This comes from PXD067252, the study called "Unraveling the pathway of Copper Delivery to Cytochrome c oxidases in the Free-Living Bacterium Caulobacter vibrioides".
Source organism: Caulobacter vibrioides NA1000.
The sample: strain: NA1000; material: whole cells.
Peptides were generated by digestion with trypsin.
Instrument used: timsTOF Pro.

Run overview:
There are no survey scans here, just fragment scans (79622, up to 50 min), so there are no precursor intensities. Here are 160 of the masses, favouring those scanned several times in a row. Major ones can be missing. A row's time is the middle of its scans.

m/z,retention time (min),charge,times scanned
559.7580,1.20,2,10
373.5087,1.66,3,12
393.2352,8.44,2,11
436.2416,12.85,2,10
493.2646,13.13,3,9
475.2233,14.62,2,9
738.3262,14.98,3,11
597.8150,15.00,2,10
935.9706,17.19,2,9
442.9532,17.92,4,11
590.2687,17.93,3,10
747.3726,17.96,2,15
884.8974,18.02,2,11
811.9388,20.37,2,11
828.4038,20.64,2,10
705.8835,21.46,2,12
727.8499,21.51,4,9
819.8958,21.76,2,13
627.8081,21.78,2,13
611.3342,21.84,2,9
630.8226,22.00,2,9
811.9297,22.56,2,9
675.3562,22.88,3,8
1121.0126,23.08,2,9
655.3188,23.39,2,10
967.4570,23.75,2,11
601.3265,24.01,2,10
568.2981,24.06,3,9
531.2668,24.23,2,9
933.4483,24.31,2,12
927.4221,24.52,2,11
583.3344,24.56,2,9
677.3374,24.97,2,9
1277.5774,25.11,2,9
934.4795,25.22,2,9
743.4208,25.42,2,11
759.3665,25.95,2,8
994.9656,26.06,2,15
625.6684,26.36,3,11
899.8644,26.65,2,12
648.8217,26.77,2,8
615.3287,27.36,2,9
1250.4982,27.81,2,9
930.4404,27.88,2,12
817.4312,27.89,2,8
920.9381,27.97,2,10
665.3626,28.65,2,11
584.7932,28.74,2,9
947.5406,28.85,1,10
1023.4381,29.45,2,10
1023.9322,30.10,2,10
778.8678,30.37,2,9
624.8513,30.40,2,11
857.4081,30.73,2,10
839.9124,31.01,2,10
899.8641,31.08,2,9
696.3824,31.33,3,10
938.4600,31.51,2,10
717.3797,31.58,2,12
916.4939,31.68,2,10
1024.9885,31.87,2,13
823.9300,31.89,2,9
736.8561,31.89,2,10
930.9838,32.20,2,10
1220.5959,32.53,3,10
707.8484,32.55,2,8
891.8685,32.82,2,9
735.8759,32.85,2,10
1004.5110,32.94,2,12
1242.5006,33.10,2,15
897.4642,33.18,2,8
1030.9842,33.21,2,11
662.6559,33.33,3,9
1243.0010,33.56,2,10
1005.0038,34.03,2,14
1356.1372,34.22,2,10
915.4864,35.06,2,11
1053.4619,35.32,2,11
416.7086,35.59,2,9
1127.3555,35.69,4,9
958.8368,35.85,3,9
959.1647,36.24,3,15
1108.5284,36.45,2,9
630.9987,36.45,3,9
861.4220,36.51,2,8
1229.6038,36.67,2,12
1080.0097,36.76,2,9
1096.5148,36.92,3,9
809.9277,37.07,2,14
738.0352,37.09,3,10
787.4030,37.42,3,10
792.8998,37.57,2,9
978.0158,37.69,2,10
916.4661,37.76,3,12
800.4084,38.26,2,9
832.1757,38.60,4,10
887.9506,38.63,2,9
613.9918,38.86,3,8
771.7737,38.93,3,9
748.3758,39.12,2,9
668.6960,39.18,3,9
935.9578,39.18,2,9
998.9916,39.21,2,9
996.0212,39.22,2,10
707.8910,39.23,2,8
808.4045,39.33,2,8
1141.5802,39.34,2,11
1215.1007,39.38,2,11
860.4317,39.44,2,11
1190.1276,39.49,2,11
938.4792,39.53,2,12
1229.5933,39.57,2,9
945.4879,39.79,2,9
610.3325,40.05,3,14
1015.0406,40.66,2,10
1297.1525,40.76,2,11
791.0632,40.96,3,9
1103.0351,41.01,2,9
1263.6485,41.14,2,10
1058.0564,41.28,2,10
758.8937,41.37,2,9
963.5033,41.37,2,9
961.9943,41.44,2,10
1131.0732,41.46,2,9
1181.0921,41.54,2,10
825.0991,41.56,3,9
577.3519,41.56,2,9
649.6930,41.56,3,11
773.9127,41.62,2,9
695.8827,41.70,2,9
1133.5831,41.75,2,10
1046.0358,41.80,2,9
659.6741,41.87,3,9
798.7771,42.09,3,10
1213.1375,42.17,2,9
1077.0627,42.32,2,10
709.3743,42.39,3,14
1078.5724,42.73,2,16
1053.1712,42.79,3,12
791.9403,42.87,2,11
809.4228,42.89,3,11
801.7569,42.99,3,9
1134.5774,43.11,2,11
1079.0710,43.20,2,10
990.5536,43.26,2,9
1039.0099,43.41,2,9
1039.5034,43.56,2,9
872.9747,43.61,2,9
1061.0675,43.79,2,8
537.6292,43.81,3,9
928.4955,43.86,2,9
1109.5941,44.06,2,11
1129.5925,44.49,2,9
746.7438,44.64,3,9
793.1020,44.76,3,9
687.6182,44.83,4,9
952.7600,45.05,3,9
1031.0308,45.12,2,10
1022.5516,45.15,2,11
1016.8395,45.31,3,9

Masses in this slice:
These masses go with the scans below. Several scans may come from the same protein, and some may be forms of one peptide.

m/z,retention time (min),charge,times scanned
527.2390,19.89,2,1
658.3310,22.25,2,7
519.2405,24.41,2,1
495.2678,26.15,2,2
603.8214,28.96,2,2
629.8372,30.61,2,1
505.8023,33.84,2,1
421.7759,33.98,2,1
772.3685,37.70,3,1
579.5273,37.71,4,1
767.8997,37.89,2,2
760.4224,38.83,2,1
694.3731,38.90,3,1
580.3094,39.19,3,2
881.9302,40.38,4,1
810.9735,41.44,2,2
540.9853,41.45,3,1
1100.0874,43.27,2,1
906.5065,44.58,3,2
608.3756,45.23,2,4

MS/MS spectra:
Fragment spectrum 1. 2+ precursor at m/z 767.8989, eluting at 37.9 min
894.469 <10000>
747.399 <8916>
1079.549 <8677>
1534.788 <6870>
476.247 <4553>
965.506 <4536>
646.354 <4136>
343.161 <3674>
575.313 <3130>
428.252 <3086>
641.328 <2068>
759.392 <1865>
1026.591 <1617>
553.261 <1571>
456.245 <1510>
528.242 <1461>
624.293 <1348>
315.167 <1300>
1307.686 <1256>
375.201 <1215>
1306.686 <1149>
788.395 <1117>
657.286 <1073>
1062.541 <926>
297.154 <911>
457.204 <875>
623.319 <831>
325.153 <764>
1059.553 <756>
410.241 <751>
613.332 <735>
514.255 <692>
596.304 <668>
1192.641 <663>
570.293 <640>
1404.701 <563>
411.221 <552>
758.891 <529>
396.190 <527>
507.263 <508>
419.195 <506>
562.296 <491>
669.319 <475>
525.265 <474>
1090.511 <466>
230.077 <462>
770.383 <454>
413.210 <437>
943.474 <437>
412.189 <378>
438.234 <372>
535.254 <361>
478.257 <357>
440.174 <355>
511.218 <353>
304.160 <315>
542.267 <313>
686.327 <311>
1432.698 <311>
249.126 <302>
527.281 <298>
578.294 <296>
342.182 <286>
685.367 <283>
Fragment annotation:
- 304.160: y2
- 375.201: y3
- 476.247: y4
- 575.313: y5
- 646.354: y6
- 747.399: y7
- 894.469: y8
- 965.506: y9
- 1079.549: y10
- 1192.641: y11
- 1306.686: y13
- 343.161: b4
- 456.245: b5
- 570.293: b6
- 641.328: b7
- 788.395: b8
- 1059.553: b11
- 1062.541: y10-NH3
- 1404.701: y14-NH3
- 325.153: b4-H2O
- 438.234: b5-H2O
- 553.261: b6-NH3
- 623.319: b7-H2O
- 624.293: b7-NH3
- 770.383: b8-H2O
- 315.167: a4
- 428.252: a5
- 613.332: a7
- 758.891: precursor-H2O++
- 759.392: precursor-NH3++
- 1534.788: precursor
- 230.077: internal DGG
- 249.126: internal FT
- 1307.686: y13 13C
Best match: LDGGINAFTAVTAER
Probability correct: 0.95

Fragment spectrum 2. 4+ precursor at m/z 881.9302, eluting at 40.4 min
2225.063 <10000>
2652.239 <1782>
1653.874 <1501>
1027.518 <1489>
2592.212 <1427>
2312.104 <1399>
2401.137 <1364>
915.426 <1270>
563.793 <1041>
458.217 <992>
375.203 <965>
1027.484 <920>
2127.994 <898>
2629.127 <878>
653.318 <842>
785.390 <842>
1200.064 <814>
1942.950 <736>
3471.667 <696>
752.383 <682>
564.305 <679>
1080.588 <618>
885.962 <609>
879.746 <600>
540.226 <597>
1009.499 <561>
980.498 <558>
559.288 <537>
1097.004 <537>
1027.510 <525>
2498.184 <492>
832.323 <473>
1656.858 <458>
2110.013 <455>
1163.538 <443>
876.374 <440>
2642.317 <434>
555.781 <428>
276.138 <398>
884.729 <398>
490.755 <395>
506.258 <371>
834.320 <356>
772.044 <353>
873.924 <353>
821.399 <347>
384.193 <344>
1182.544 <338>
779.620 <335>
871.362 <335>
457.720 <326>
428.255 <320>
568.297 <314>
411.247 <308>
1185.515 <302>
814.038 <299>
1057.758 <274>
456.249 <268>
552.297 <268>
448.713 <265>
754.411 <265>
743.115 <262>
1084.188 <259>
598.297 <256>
Fragment annotation:
- 411.247: y3
- 2127.994: y21
- 2225.063: y22
- 2312.104: y23
- 1200.064: y24++
- 2498.184: y25
- 276.138: b2
- 375.203: b3
- 559.288: b5
- 785.390: b7
- 1027.510: b9
- 1027.484: y20-NH3++
- 2110.013: y21-H2O
- 1009.499: b9-H2O
- 568.297: internal PEELV
- 653.318: internal PSPEEL
Best match: QFVPSPEELVSSPGEDADPIGDGAHSPVEGIVHR
Probability correct: 0.85

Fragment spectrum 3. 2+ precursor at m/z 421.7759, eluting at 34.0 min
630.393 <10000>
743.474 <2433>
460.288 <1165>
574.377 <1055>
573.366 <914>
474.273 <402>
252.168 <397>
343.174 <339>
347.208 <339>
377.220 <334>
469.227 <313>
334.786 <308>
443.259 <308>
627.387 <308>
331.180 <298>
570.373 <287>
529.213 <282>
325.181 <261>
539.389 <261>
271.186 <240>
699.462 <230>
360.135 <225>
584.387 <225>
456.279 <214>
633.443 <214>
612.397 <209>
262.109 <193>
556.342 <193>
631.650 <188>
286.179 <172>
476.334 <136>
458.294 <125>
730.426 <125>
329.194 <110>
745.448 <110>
Fragment annotation:
- 347.208: y3
- 460.288: y4
- 573.366: y5
- 630.393: y6
- 743.474: y7
- 329.194: y3-H2O
- 443.259: y4-NH3
- 556.342: y5-NH3
- 252.168: b3-H2O
- 286.179: internal IAT
Best match: VLGLIATR
Probability correct: 0.99

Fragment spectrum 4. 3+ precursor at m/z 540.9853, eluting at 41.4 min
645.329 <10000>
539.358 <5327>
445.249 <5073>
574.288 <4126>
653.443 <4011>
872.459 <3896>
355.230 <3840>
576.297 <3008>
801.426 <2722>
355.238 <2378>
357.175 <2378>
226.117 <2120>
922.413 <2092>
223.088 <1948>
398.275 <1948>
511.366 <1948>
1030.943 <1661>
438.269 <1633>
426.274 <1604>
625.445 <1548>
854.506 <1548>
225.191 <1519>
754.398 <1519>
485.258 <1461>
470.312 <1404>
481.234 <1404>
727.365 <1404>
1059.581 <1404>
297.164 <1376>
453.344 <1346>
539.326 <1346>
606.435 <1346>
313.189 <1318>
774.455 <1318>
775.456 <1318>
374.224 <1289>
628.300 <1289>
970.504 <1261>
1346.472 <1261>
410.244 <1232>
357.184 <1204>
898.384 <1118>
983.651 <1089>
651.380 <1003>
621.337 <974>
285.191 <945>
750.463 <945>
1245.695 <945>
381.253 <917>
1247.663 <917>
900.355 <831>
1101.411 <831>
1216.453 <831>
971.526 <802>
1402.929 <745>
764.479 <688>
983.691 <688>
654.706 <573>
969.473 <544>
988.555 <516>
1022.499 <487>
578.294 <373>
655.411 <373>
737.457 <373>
Fragment annotation:
- 445.249: y4
- 574.288: y5
- 645.329: y6
- 801.426: y8
- 872.459: y9
- 485.258: y10++
- 355.230: b4
- 426.274: b5
- 539.358: b6
- 357.184: y3-NH3
- 628.300: y6-NH3
- 727.365: y7-NH3
- 398.275: a5
- 226.117: internal PAG
- 313.189: internal LAGA
- 357.175: internal GVAE
Best match: LLAGALLPAGVAEAAQR
Probability correct: 0.99

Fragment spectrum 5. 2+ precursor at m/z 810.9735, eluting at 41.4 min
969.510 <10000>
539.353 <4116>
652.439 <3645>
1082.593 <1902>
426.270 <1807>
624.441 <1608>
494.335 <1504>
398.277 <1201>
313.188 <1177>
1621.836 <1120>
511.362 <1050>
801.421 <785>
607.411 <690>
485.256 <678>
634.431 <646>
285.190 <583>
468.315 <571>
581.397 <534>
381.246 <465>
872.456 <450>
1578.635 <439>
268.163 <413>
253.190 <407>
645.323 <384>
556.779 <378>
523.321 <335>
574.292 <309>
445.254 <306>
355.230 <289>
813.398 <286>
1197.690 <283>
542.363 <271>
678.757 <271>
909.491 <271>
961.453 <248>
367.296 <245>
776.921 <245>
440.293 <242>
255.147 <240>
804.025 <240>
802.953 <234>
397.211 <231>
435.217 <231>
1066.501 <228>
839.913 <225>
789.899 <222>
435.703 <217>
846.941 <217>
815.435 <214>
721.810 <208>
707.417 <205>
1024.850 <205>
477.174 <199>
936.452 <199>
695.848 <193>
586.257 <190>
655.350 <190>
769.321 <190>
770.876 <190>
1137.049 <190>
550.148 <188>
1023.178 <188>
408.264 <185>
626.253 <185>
Same neutral mass as scan 4, at another charge and at about the same time. Recurring here: scan 4's b5, b6, y4, y5, y6, y8, y9 and y10++.
Fragment annotation:
- 445.254: y4
- 574.292: y5
- 645.323: y6
- 801.421: y8
- 872.456: y9
- 969.510: y10
- 485.256: y10++
- 1082.593: y11
- 355.230: b4
- 426.270: b5
- 539.353: b6
- 652.439: b7
- 408.264: b5-H2O
- 634.431: b7-H2O
- 398.277: a5
- 511.362: a6
- 624.441: a7
- 313.188: internal LAGA
Best match: LLAGALLPAGVAEAAQR
Probability correct: 0.99

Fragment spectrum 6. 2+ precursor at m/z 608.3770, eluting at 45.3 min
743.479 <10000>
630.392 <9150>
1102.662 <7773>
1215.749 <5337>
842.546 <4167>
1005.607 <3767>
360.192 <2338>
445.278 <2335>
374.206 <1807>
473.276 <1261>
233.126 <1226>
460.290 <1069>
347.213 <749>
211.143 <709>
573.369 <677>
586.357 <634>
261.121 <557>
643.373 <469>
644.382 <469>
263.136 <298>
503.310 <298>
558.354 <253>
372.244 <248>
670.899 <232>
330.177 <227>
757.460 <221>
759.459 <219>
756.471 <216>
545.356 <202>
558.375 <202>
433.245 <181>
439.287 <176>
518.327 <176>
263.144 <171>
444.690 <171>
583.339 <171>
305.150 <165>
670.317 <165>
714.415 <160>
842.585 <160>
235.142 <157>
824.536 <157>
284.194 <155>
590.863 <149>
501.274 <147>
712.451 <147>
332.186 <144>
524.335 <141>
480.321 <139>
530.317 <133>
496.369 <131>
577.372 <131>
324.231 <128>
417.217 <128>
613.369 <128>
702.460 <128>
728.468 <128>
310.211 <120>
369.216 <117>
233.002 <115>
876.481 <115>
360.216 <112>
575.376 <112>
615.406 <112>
Relative to scan 3, this peptide measures about 373.20 Da heavier. Recurring here: that scan's y4, y5, y6 and y7.
Fragment annotation:
- 460.290: y4
- 573.369: y5
- 630.392: y6
- 743.479: y7
- 372.244: y7++
- 842.546: y8
- 1005.607: y9
- 503.310: y9++
- 1102.662: y10
- 211.143: b2
- 374.206: b3
- 473.276: b4
- 586.357: b5
- 643.373: b6
- 756.471: b7
- 330.177: y3-NH3
- 613.369: y6-NH3
- 824.536: y8-H2O
- 445.278: a4
- 728.468: a7
- 1215.749: precursor
- 284.194: internal LGL
- 360.192: internal PYV
- 433.245: internal YVLG
Best match: IPYVLGLIATR
Probability correct: 0.99

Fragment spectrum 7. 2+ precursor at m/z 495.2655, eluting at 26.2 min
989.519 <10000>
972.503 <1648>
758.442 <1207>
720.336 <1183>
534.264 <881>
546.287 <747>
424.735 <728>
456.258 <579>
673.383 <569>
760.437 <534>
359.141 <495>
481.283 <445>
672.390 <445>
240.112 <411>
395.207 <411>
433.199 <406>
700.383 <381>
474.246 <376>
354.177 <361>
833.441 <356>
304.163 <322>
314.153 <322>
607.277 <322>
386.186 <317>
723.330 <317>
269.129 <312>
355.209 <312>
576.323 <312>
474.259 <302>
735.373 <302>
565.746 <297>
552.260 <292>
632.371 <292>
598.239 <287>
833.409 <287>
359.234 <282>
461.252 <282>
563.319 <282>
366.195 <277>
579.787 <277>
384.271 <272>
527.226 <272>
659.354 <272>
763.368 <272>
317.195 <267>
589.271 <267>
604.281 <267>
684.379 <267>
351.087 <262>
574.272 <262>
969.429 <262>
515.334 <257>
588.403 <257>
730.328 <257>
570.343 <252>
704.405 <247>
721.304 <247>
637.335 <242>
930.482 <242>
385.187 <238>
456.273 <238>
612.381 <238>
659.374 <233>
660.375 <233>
Fragment annotation:
- 720.336: y6
- 456.258: b4
- 700.383: b6
- 672.390: a6
- 989.519: precursor
Best match: RLADLMDR
Probability correct: 0.90

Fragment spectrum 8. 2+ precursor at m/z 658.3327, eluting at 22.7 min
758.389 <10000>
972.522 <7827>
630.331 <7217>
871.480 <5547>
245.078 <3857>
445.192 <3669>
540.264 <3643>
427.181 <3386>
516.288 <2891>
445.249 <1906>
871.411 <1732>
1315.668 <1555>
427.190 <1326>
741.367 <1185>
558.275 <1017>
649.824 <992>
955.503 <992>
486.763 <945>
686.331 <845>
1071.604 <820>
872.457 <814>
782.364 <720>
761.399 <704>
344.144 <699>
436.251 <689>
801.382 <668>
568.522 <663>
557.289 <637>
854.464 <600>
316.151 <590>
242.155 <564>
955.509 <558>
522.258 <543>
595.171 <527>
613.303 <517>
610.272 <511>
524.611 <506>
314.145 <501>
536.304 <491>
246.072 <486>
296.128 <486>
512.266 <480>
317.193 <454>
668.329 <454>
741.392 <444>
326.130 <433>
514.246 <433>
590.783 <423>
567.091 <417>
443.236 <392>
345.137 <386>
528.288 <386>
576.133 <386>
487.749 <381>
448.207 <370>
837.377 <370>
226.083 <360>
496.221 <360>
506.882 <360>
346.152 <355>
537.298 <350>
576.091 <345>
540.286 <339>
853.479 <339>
Fragment annotation:
- 317.193: y3
- 445.249: y4
- 516.288: y5
- 630.331: y6
- 758.389: y7
- 871.480: y8
- 972.522: y9
- 486.763: y9++
- 1071.604: y10
- 536.304: y10++
- 245.078: b2
- 344.144: b3
- 445.192: b4
- 558.275: b5
- 686.331: b6
- 871.411: b8
- 613.303: y6-NH3
- 741.367: y7-NH3
- 955.503: y9-NH3
- 326.130: b3-H2O
- 427.181: b4-H2O
- 540.264: b5-H2O
- 668.329: b6-H2O
- 782.364: b7-H2O
- 316.151: a3
- 649.824: precursor-NH3++
- 314.145: internal QNA
Best match: DEVTLQNAQAAR
Probability correct: 0.99

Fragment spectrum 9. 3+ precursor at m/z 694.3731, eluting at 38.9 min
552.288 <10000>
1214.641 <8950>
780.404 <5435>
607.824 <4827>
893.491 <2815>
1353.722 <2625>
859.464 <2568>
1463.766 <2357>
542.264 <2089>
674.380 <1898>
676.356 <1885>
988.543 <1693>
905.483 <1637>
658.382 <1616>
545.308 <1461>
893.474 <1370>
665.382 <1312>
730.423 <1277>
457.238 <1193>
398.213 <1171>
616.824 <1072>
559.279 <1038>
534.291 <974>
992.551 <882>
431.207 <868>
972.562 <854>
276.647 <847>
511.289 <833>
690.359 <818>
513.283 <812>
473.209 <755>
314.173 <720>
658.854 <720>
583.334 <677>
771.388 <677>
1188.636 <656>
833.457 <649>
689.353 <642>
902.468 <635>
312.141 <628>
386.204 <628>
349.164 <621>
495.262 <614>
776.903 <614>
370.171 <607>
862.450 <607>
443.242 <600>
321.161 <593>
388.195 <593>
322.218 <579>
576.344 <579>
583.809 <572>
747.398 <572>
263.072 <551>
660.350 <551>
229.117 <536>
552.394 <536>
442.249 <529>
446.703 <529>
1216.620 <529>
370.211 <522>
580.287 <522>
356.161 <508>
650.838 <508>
Fragment annotation:
- 398.213: y4
- 552.288: y6
- 276.647: y6++
- 665.382: y7
- 780.404: y8
- 893.491: y9
- 992.551: y10
- 1353.722: y13
- 776.903: y15++
- 833.457: y16++
- 905.483: y18++
- 1188.636: b12
- 1463.766: y14-H2O
- 511.289: b6-H2O
- 349.164: internal PGGH
- 370.211: internal GLAQ
- 689.353: internal PTYVLD
Best match: GTLSGLAQPTYVLDIPGGHGK
Probability correct: 0.99

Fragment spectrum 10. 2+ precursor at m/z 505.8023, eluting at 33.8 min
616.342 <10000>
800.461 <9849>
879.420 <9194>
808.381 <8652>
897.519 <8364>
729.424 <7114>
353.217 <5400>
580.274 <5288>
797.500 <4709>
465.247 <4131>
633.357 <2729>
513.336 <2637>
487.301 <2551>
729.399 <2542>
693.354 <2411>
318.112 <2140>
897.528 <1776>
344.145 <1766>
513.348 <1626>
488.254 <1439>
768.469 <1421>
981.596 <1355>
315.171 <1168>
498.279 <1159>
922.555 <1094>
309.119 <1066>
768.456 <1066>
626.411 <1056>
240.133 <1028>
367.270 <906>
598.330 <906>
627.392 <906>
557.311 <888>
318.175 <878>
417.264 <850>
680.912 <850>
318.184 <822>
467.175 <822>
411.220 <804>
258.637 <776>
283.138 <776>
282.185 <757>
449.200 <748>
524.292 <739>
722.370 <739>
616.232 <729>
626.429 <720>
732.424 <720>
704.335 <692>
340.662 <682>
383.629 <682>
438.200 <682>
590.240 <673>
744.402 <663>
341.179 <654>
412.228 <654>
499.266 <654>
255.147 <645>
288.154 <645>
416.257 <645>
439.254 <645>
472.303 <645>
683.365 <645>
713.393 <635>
Fragment annotation:
- 416.257: y4
- 487.301: y5
- 616.342: y6
- 729.424: y7
- 800.461: y8
- 897.519: y9
- 282.185: b3
- 598.330: y6-H2O
Best match: LPALEAVAAR
Probability correct: 0.99

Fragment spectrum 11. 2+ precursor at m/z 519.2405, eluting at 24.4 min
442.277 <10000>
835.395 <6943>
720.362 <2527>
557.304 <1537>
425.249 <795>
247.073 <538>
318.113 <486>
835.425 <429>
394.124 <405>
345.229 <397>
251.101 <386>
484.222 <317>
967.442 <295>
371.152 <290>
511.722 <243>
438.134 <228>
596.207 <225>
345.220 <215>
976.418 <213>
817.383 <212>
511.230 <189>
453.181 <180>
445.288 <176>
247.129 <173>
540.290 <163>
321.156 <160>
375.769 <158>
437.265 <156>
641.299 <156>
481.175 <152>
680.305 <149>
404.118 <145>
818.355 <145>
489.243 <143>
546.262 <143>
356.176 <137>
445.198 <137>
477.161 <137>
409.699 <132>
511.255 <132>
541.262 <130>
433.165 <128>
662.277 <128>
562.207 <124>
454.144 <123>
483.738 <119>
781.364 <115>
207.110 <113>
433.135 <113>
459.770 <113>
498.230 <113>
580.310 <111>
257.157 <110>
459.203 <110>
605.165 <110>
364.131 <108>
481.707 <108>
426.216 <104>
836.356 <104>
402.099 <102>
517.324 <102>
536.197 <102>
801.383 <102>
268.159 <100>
Fragment annotation:
- 345.220: y3
- 442.277: y4
- 557.304: y5
- 720.362: y6
- 835.395: y7
- 318.113: b3
- 481.175: b4
- 596.207: b5
- 257.157: y2-NH3
- 425.249: y4-NH3
- 817.383: y7-H2O
- 818.355: y7-NH3
- 453.181: a4
- 247.073: internal MD
- 394.124: internal DYD
Best match: AMDYDPAVR
Probability correct: 0.99

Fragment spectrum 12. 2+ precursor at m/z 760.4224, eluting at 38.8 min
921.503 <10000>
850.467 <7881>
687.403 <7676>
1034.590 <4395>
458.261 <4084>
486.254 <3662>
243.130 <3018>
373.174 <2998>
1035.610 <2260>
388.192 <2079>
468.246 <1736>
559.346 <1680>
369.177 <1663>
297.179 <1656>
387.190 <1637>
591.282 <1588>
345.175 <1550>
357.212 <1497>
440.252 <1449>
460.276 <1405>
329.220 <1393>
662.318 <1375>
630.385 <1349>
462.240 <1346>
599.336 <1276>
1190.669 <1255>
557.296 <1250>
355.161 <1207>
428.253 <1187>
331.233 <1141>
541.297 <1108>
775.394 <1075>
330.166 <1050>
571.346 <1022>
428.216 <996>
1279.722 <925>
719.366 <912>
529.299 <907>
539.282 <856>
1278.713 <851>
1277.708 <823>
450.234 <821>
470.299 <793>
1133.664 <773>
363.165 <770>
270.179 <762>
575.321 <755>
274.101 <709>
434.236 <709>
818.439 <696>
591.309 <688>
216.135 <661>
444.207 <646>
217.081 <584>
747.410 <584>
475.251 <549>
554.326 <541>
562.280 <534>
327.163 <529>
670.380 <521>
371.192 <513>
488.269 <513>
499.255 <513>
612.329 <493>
Fragment annotation:
- 331.233: y3
- 460.276: y4
- 559.346: y5
- 630.385: y6
- 687.403: y7
- 850.467: y8
- 921.503: y9
- 1034.590: y10
- 1133.664: y11
- 1190.669: y12
- 1277.708: y13
- 243.130: b2
- 330.166: b3
- 387.190: b4
- 486.254: b5
- 599.336: b6
- 670.380: b7
- 369.177: b4-H2O
- 468.246: b5-H2O
- 458.261: a5
- 571.346: a6
- 217.081: internal ES
- 270.179: internal GVI
- 274.101: internal ESG
- 357.212: internal SGVI
- 363.165: internal AYGA
- 371.192: internal AVEA
- 373.174: internal ESGV
- 1278.713: y13 13C
- 1279.722: y13 13C2
Best match: IESGVIAYGAVEALK
Probability correct: 0.99

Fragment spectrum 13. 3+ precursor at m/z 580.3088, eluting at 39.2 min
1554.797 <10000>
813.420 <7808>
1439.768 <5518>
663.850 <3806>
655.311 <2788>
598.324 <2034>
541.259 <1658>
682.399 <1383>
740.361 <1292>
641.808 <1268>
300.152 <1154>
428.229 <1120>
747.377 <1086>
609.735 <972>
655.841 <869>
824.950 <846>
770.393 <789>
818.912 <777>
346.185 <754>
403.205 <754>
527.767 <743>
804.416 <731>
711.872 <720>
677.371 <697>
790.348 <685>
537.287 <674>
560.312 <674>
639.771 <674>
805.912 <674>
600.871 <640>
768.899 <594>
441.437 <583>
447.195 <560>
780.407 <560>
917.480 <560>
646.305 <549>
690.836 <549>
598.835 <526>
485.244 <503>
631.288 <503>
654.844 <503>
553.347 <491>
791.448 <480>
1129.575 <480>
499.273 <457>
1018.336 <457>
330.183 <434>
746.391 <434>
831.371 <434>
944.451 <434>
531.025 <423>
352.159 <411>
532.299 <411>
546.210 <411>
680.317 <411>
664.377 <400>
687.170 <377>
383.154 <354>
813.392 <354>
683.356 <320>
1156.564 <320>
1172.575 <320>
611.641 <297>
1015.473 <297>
Fragment annotation:
- 682.399: y6
- 598.324: y10++
- 663.850: y11++
- 1439.768: y12
- 1554.797: y13
- 813.420: y14++
- 300.152: b3
- 747.377: b13++
- 664.377: y6-H2O
- 532.299: y9-NH3++
- 654.844: y11-H2O++
- 711.872: y12-NH3++
- 768.899: y13-H2O++
- 804.416: y14-H2O++
- 352.159: internal DHV
Best match: LADLMDRLEAIDHVK
Probability correct: 0.99

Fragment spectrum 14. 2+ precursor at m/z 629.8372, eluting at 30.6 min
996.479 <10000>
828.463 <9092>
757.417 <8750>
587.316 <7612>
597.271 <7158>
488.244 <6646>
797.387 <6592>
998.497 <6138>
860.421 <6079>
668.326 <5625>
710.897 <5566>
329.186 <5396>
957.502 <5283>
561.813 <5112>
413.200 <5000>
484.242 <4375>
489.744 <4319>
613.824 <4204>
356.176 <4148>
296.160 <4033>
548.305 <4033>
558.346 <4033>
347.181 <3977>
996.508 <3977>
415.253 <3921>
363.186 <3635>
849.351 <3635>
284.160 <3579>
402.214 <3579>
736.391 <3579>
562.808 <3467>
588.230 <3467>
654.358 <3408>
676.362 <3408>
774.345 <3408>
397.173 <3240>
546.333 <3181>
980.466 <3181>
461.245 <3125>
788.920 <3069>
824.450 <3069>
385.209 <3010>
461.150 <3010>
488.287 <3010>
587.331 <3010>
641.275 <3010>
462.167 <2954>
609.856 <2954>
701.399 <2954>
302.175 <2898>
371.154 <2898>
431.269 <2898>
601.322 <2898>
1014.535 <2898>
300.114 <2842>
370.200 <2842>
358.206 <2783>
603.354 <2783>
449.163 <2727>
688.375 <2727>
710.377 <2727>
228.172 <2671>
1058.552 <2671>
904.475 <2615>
Fragment annotation:
- 488.244: y4
- 587.316: y5
- 757.417: y7
- 828.463: y8
- 957.502: y9
- 1058.552: y10
- 302.175: b3
- 284.160: b3-H2O
- 413.200: b4-H2O
- 484.242: b5-H2O
- 654.358: b7-H2O
Best match: SLTEAGLVPSER
Probability correct: 0.99

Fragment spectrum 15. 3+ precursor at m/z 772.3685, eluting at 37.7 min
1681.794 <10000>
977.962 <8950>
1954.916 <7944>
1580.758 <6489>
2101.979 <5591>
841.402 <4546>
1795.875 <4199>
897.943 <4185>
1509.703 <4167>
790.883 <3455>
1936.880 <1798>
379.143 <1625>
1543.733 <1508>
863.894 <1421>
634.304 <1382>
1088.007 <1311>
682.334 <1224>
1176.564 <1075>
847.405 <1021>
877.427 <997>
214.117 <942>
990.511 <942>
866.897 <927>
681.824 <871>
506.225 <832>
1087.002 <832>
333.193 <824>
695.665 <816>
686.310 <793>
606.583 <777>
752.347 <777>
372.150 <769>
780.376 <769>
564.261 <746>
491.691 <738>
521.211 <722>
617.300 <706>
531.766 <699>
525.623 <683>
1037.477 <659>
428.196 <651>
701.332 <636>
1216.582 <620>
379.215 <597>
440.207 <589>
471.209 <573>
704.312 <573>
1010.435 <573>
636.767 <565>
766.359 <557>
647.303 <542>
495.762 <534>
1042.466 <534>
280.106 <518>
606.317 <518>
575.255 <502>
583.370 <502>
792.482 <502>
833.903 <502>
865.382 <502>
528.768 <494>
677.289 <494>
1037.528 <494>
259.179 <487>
Fragment annotation:
- 877.427: y7
- 990.511: y8
- 495.762: y8++
- 1176.564: y10
- 617.300: y11++
- 681.824: y12++
- 1509.703: y13
- 1580.758: y14
- 790.883: y14++
- 1681.794: y15
- 841.402: y15++
- 897.943: y16++
- 1954.916: y17
- 977.962: y17++
- 2101.979: y18
- 701.332: y18+++
- 1087.002: y19++
- 214.117: b3
- 521.211: b5
- 634.304: b6
- 1216.582: y11-NH3
- 1936.880: y17-H2O
- 1042.466: y18-H2O++
- 766.359: precursor-H2O+++
- 379.143: internal AFC[+57.0215]
Best match: AAAFC[+57.0215]LTAFEGGELHHEDLAR
Probability correct: 0.99

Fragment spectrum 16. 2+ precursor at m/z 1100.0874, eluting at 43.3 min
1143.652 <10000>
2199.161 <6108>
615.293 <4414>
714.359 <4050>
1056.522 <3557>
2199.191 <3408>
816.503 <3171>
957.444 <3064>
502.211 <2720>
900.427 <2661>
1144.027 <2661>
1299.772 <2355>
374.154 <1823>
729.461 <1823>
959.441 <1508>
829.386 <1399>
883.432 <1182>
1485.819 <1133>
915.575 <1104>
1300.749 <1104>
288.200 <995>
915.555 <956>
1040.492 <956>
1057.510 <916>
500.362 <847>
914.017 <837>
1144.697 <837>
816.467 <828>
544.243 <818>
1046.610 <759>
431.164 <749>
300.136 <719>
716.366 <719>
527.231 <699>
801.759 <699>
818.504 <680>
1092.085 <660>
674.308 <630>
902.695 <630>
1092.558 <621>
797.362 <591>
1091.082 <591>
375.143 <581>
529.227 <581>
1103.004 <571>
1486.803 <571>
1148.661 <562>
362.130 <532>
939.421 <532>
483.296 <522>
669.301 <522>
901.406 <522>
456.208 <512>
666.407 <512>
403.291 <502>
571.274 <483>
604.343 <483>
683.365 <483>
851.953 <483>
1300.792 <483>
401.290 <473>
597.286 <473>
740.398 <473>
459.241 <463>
Fragment annotation:
- 288.200: y2
- 401.290: y3
- 500.362: y4
- 729.461: y6
- 816.503: y7
- 915.555: y8
- 1046.610: y9
- 1143.652: y10
- 1485.819: y14
- 374.154: b4
- 502.211: b5
- 615.293: b6
- 714.359: b7
- 829.386: b8
- 900.427: b9
- 957.444: b10
- 1056.522: b11
- 597.286: b6-H2O
- 939.421: b10-H2O
- 1091.082: precursor-H2O++
- 2199.161: precursor
Best match: AAC[+57.0215]AQIVDAGVPMVSQTVLLR
Probability correct: 0.99

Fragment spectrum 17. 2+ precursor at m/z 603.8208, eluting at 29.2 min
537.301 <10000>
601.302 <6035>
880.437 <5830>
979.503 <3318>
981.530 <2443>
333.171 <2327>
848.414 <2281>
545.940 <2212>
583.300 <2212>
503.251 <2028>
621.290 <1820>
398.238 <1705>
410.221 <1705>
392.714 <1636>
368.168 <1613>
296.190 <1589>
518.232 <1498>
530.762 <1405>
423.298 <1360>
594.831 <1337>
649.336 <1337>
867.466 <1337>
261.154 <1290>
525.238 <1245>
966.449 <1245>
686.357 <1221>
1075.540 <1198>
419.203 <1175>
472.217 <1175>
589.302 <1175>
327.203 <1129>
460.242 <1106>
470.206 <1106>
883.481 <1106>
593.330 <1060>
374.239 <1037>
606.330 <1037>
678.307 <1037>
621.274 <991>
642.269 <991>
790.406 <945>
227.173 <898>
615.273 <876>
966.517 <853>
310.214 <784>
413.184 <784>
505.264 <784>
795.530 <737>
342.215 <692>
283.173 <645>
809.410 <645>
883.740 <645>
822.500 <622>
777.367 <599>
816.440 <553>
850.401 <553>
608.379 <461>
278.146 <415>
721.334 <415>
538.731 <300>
Fragment annotation:
- 601.302: y6
- 809.410: y8
- 880.437: y9
- 979.503: y10
- 327.203: b4
- 398.238: b5
- 606.330: b7
- 1075.540: b12
- 537.301: y6-CH4SO
- 816.440: y9-CH4SO
- 883.481: b10-CH4SO
- 470.206: internal PPM[+15.9949]GA
Best match: AGVVAAHPPM[+15.9949]GAL
Probability correct: 0.90

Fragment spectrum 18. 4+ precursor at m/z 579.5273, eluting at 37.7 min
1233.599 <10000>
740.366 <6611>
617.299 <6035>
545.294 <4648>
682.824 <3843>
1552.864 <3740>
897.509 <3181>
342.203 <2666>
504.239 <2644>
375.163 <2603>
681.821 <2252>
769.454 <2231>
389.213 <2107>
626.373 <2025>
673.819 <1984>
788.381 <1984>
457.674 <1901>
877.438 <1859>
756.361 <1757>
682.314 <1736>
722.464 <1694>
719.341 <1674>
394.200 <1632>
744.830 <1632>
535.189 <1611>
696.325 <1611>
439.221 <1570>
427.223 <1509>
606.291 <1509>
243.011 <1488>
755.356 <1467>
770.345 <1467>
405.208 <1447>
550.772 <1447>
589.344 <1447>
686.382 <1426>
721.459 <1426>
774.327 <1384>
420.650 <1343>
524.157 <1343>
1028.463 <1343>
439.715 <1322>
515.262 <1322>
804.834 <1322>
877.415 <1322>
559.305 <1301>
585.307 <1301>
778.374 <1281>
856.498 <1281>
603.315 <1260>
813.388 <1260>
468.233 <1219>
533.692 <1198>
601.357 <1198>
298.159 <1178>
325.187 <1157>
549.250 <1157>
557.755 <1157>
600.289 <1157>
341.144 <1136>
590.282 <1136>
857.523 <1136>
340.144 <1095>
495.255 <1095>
Same neutral mass as scan 15, in a different charge state and at about the same time. Shared peaks include that scan's y7, y11++ and y12++.
Fragment annotation:
- 603.315: y5
- 740.366: y6
- 877.438: y7
- 439.221: y7++
- 1233.599: y11
- 617.299: y11++
- 681.821: y12++
- 755.356: y13++
- 788.381: b15++
- 585.307: y5-H2O
Best match: AAAFC[+57.0215]LTAFEGGELHHEDLAR
Probability correct: 0.90

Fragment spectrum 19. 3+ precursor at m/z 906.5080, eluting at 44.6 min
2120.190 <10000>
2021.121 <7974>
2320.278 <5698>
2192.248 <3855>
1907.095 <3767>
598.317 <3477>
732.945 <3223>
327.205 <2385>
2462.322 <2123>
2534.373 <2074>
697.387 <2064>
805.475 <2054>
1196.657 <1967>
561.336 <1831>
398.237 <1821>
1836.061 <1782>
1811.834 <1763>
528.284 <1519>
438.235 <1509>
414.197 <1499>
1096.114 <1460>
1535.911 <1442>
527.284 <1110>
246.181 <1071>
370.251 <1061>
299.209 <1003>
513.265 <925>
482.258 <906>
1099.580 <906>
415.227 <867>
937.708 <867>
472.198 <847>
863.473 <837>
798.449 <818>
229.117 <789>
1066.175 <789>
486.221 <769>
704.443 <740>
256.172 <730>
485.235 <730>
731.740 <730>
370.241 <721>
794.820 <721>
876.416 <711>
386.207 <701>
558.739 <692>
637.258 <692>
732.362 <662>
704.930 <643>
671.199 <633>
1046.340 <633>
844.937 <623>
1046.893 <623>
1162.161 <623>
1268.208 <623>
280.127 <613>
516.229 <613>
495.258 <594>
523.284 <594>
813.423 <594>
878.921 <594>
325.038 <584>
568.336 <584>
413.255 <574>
Fragment annotation:
- 246.181: y2
- 561.336: y5
- 732.945: y15++
- 1535.911: y16
- 2021.121: y21
- 2120.190: y22
- 1096.114: y23++
- 2320.278: y24
- 2462.322: y26
- 327.205: b4
- 398.237: b5
- 527.284: b6
- 598.317: b7
- 697.387: b8
- 299.209: y3-H2O
- 229.117: internal DL
Best match: ALAAAEAVDADLAAGRPVGPLAGVPFAVK
Probability correct: 0.90

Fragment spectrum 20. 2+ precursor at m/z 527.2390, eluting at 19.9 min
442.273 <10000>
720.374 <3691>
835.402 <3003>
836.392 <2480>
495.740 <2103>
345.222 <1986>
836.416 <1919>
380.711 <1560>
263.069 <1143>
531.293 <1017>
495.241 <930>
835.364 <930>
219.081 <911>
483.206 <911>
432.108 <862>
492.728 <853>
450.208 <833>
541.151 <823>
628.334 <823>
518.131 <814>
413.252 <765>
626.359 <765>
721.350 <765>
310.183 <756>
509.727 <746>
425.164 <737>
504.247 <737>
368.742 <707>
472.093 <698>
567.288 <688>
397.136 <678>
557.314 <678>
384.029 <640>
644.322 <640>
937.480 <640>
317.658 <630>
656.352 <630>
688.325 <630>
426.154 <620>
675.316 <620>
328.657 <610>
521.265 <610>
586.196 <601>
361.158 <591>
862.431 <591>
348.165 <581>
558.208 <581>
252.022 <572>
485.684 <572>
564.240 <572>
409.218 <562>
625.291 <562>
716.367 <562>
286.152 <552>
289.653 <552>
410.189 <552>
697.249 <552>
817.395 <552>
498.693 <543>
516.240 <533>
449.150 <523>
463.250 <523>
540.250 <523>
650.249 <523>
Against scan 11, the neutral mass is about 16.00 Da heavier. Recurring here: scan 11's y3, y4, y5, y6 and y7.
Fragment annotation:
- 345.222: y3
- 442.273: y4
- 557.314: y5
- 720.374: y6
- 835.402: y7
- 219.081: b2
- 817.395: y7-H2O
- 483.206: y8-NH3++
- 495.241: precursor-CH4SO++
Best match: AM[+15.9949]DYDPAVR
Probability correct: 0.99

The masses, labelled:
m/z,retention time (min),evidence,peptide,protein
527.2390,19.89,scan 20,AM[+15.9949]DYDPAVR,AtzE family amidohydrolase (A0A0H3CAH9)
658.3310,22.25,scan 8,DEVTLQNAQAAR,AtzE family amidohydrolase (A0A0H3CAH9)
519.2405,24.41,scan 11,AMDYDPAVR,AtzE family amidohydrolase (A0A0H3CAH9)
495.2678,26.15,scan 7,RLADLMDR,"Lysine 2,3-aminomutase (A0A0H3C4I7)"
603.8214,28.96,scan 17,AGVVAAHPPM[+15.9949]GAL,AtzE family amidohydrolase (A0A0H3CAH9)
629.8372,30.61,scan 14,SLTEAGLVPSER,"Lysine 2,3-aminomutase (A0A0H3C4I7)"
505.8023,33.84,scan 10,LPALEAVAAR,"Lysine 2,3-aminomutase (A0A0H3C4I7)"
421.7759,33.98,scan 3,VLGLIATR,cydA
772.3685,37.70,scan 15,AAAFC[+57.0215]LTAFEGGELHHEDLAR,AtzE family amidohydrolase (A0A0H3CAH9)
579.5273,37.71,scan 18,AAAFC[+57.0215]LTAFEGGELHHEDLAR,AtzE family amidohydrolase (A0A0H3CAH9)
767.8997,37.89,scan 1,LDGGINAFTAVTAER,AtzE family amidohydrolase (A0A0H3CAH9)
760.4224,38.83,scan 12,IESGVIAYGAVEALK,cydA
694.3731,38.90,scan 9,GTLSGLAQPTYVLDIPGGHGK,"Lysine 2,3-aminomutase (A0A0H3C4I7)"
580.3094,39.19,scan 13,LADLMDRLEAIDHVK,"Lysine 2,3-aminomutase (A0A0H3C4I7)"
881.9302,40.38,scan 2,QFVPSPEELVSSPGEDADPIGDGAHSPVEGIVHR,-
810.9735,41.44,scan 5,LLAGALLPAGVAEAAQR,AtzE family amidohydrolase (A0A0H3CAH9)
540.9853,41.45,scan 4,LLAGALLPAGVAEAAQR,AtzE family amidohydrolase (A0A0H3CAH9)
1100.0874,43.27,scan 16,AAC[+57.0215]AQIVDAGVPMVSQTVLLR,"Lysine 2,3-aminomutase (A0A0H3C4I7)"
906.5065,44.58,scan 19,ALAAAEAVDADLAAGRPVGPLAGVPFAVK,AtzE family amidohydrolase (A0A0H3CAH9)
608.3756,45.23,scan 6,IPYVLGLIATR,cydA

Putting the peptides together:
- Scans 1, 4, 5, 8, 11, 15, 17, 18, 19 and 20: 7 peptides of AtzE family amidohydrolase (CCNA_02696, A0A0H3CAH9). These scans cover residues 34-77, 291-323, 325-333, 336-352 and 452-464 of its 464 residues.
- Scans 3, 6 and 12: 3 peptides of Cytochrome bd-type quinol oxidase, subunit 1 cydA (cydA, A0A0H3C6B6). These scans cover residues 289-299 and 319-333 of its 520 residues.
- Scans 7, 9, 10, 13, 14 and 16: 6 peptides of Lysine 2,3-aminomutase (CCNA_00753, A0A0H3C4I7). These scans cover residues 12-33, 160-175, 224-244 and 298-318 of its 345 residues.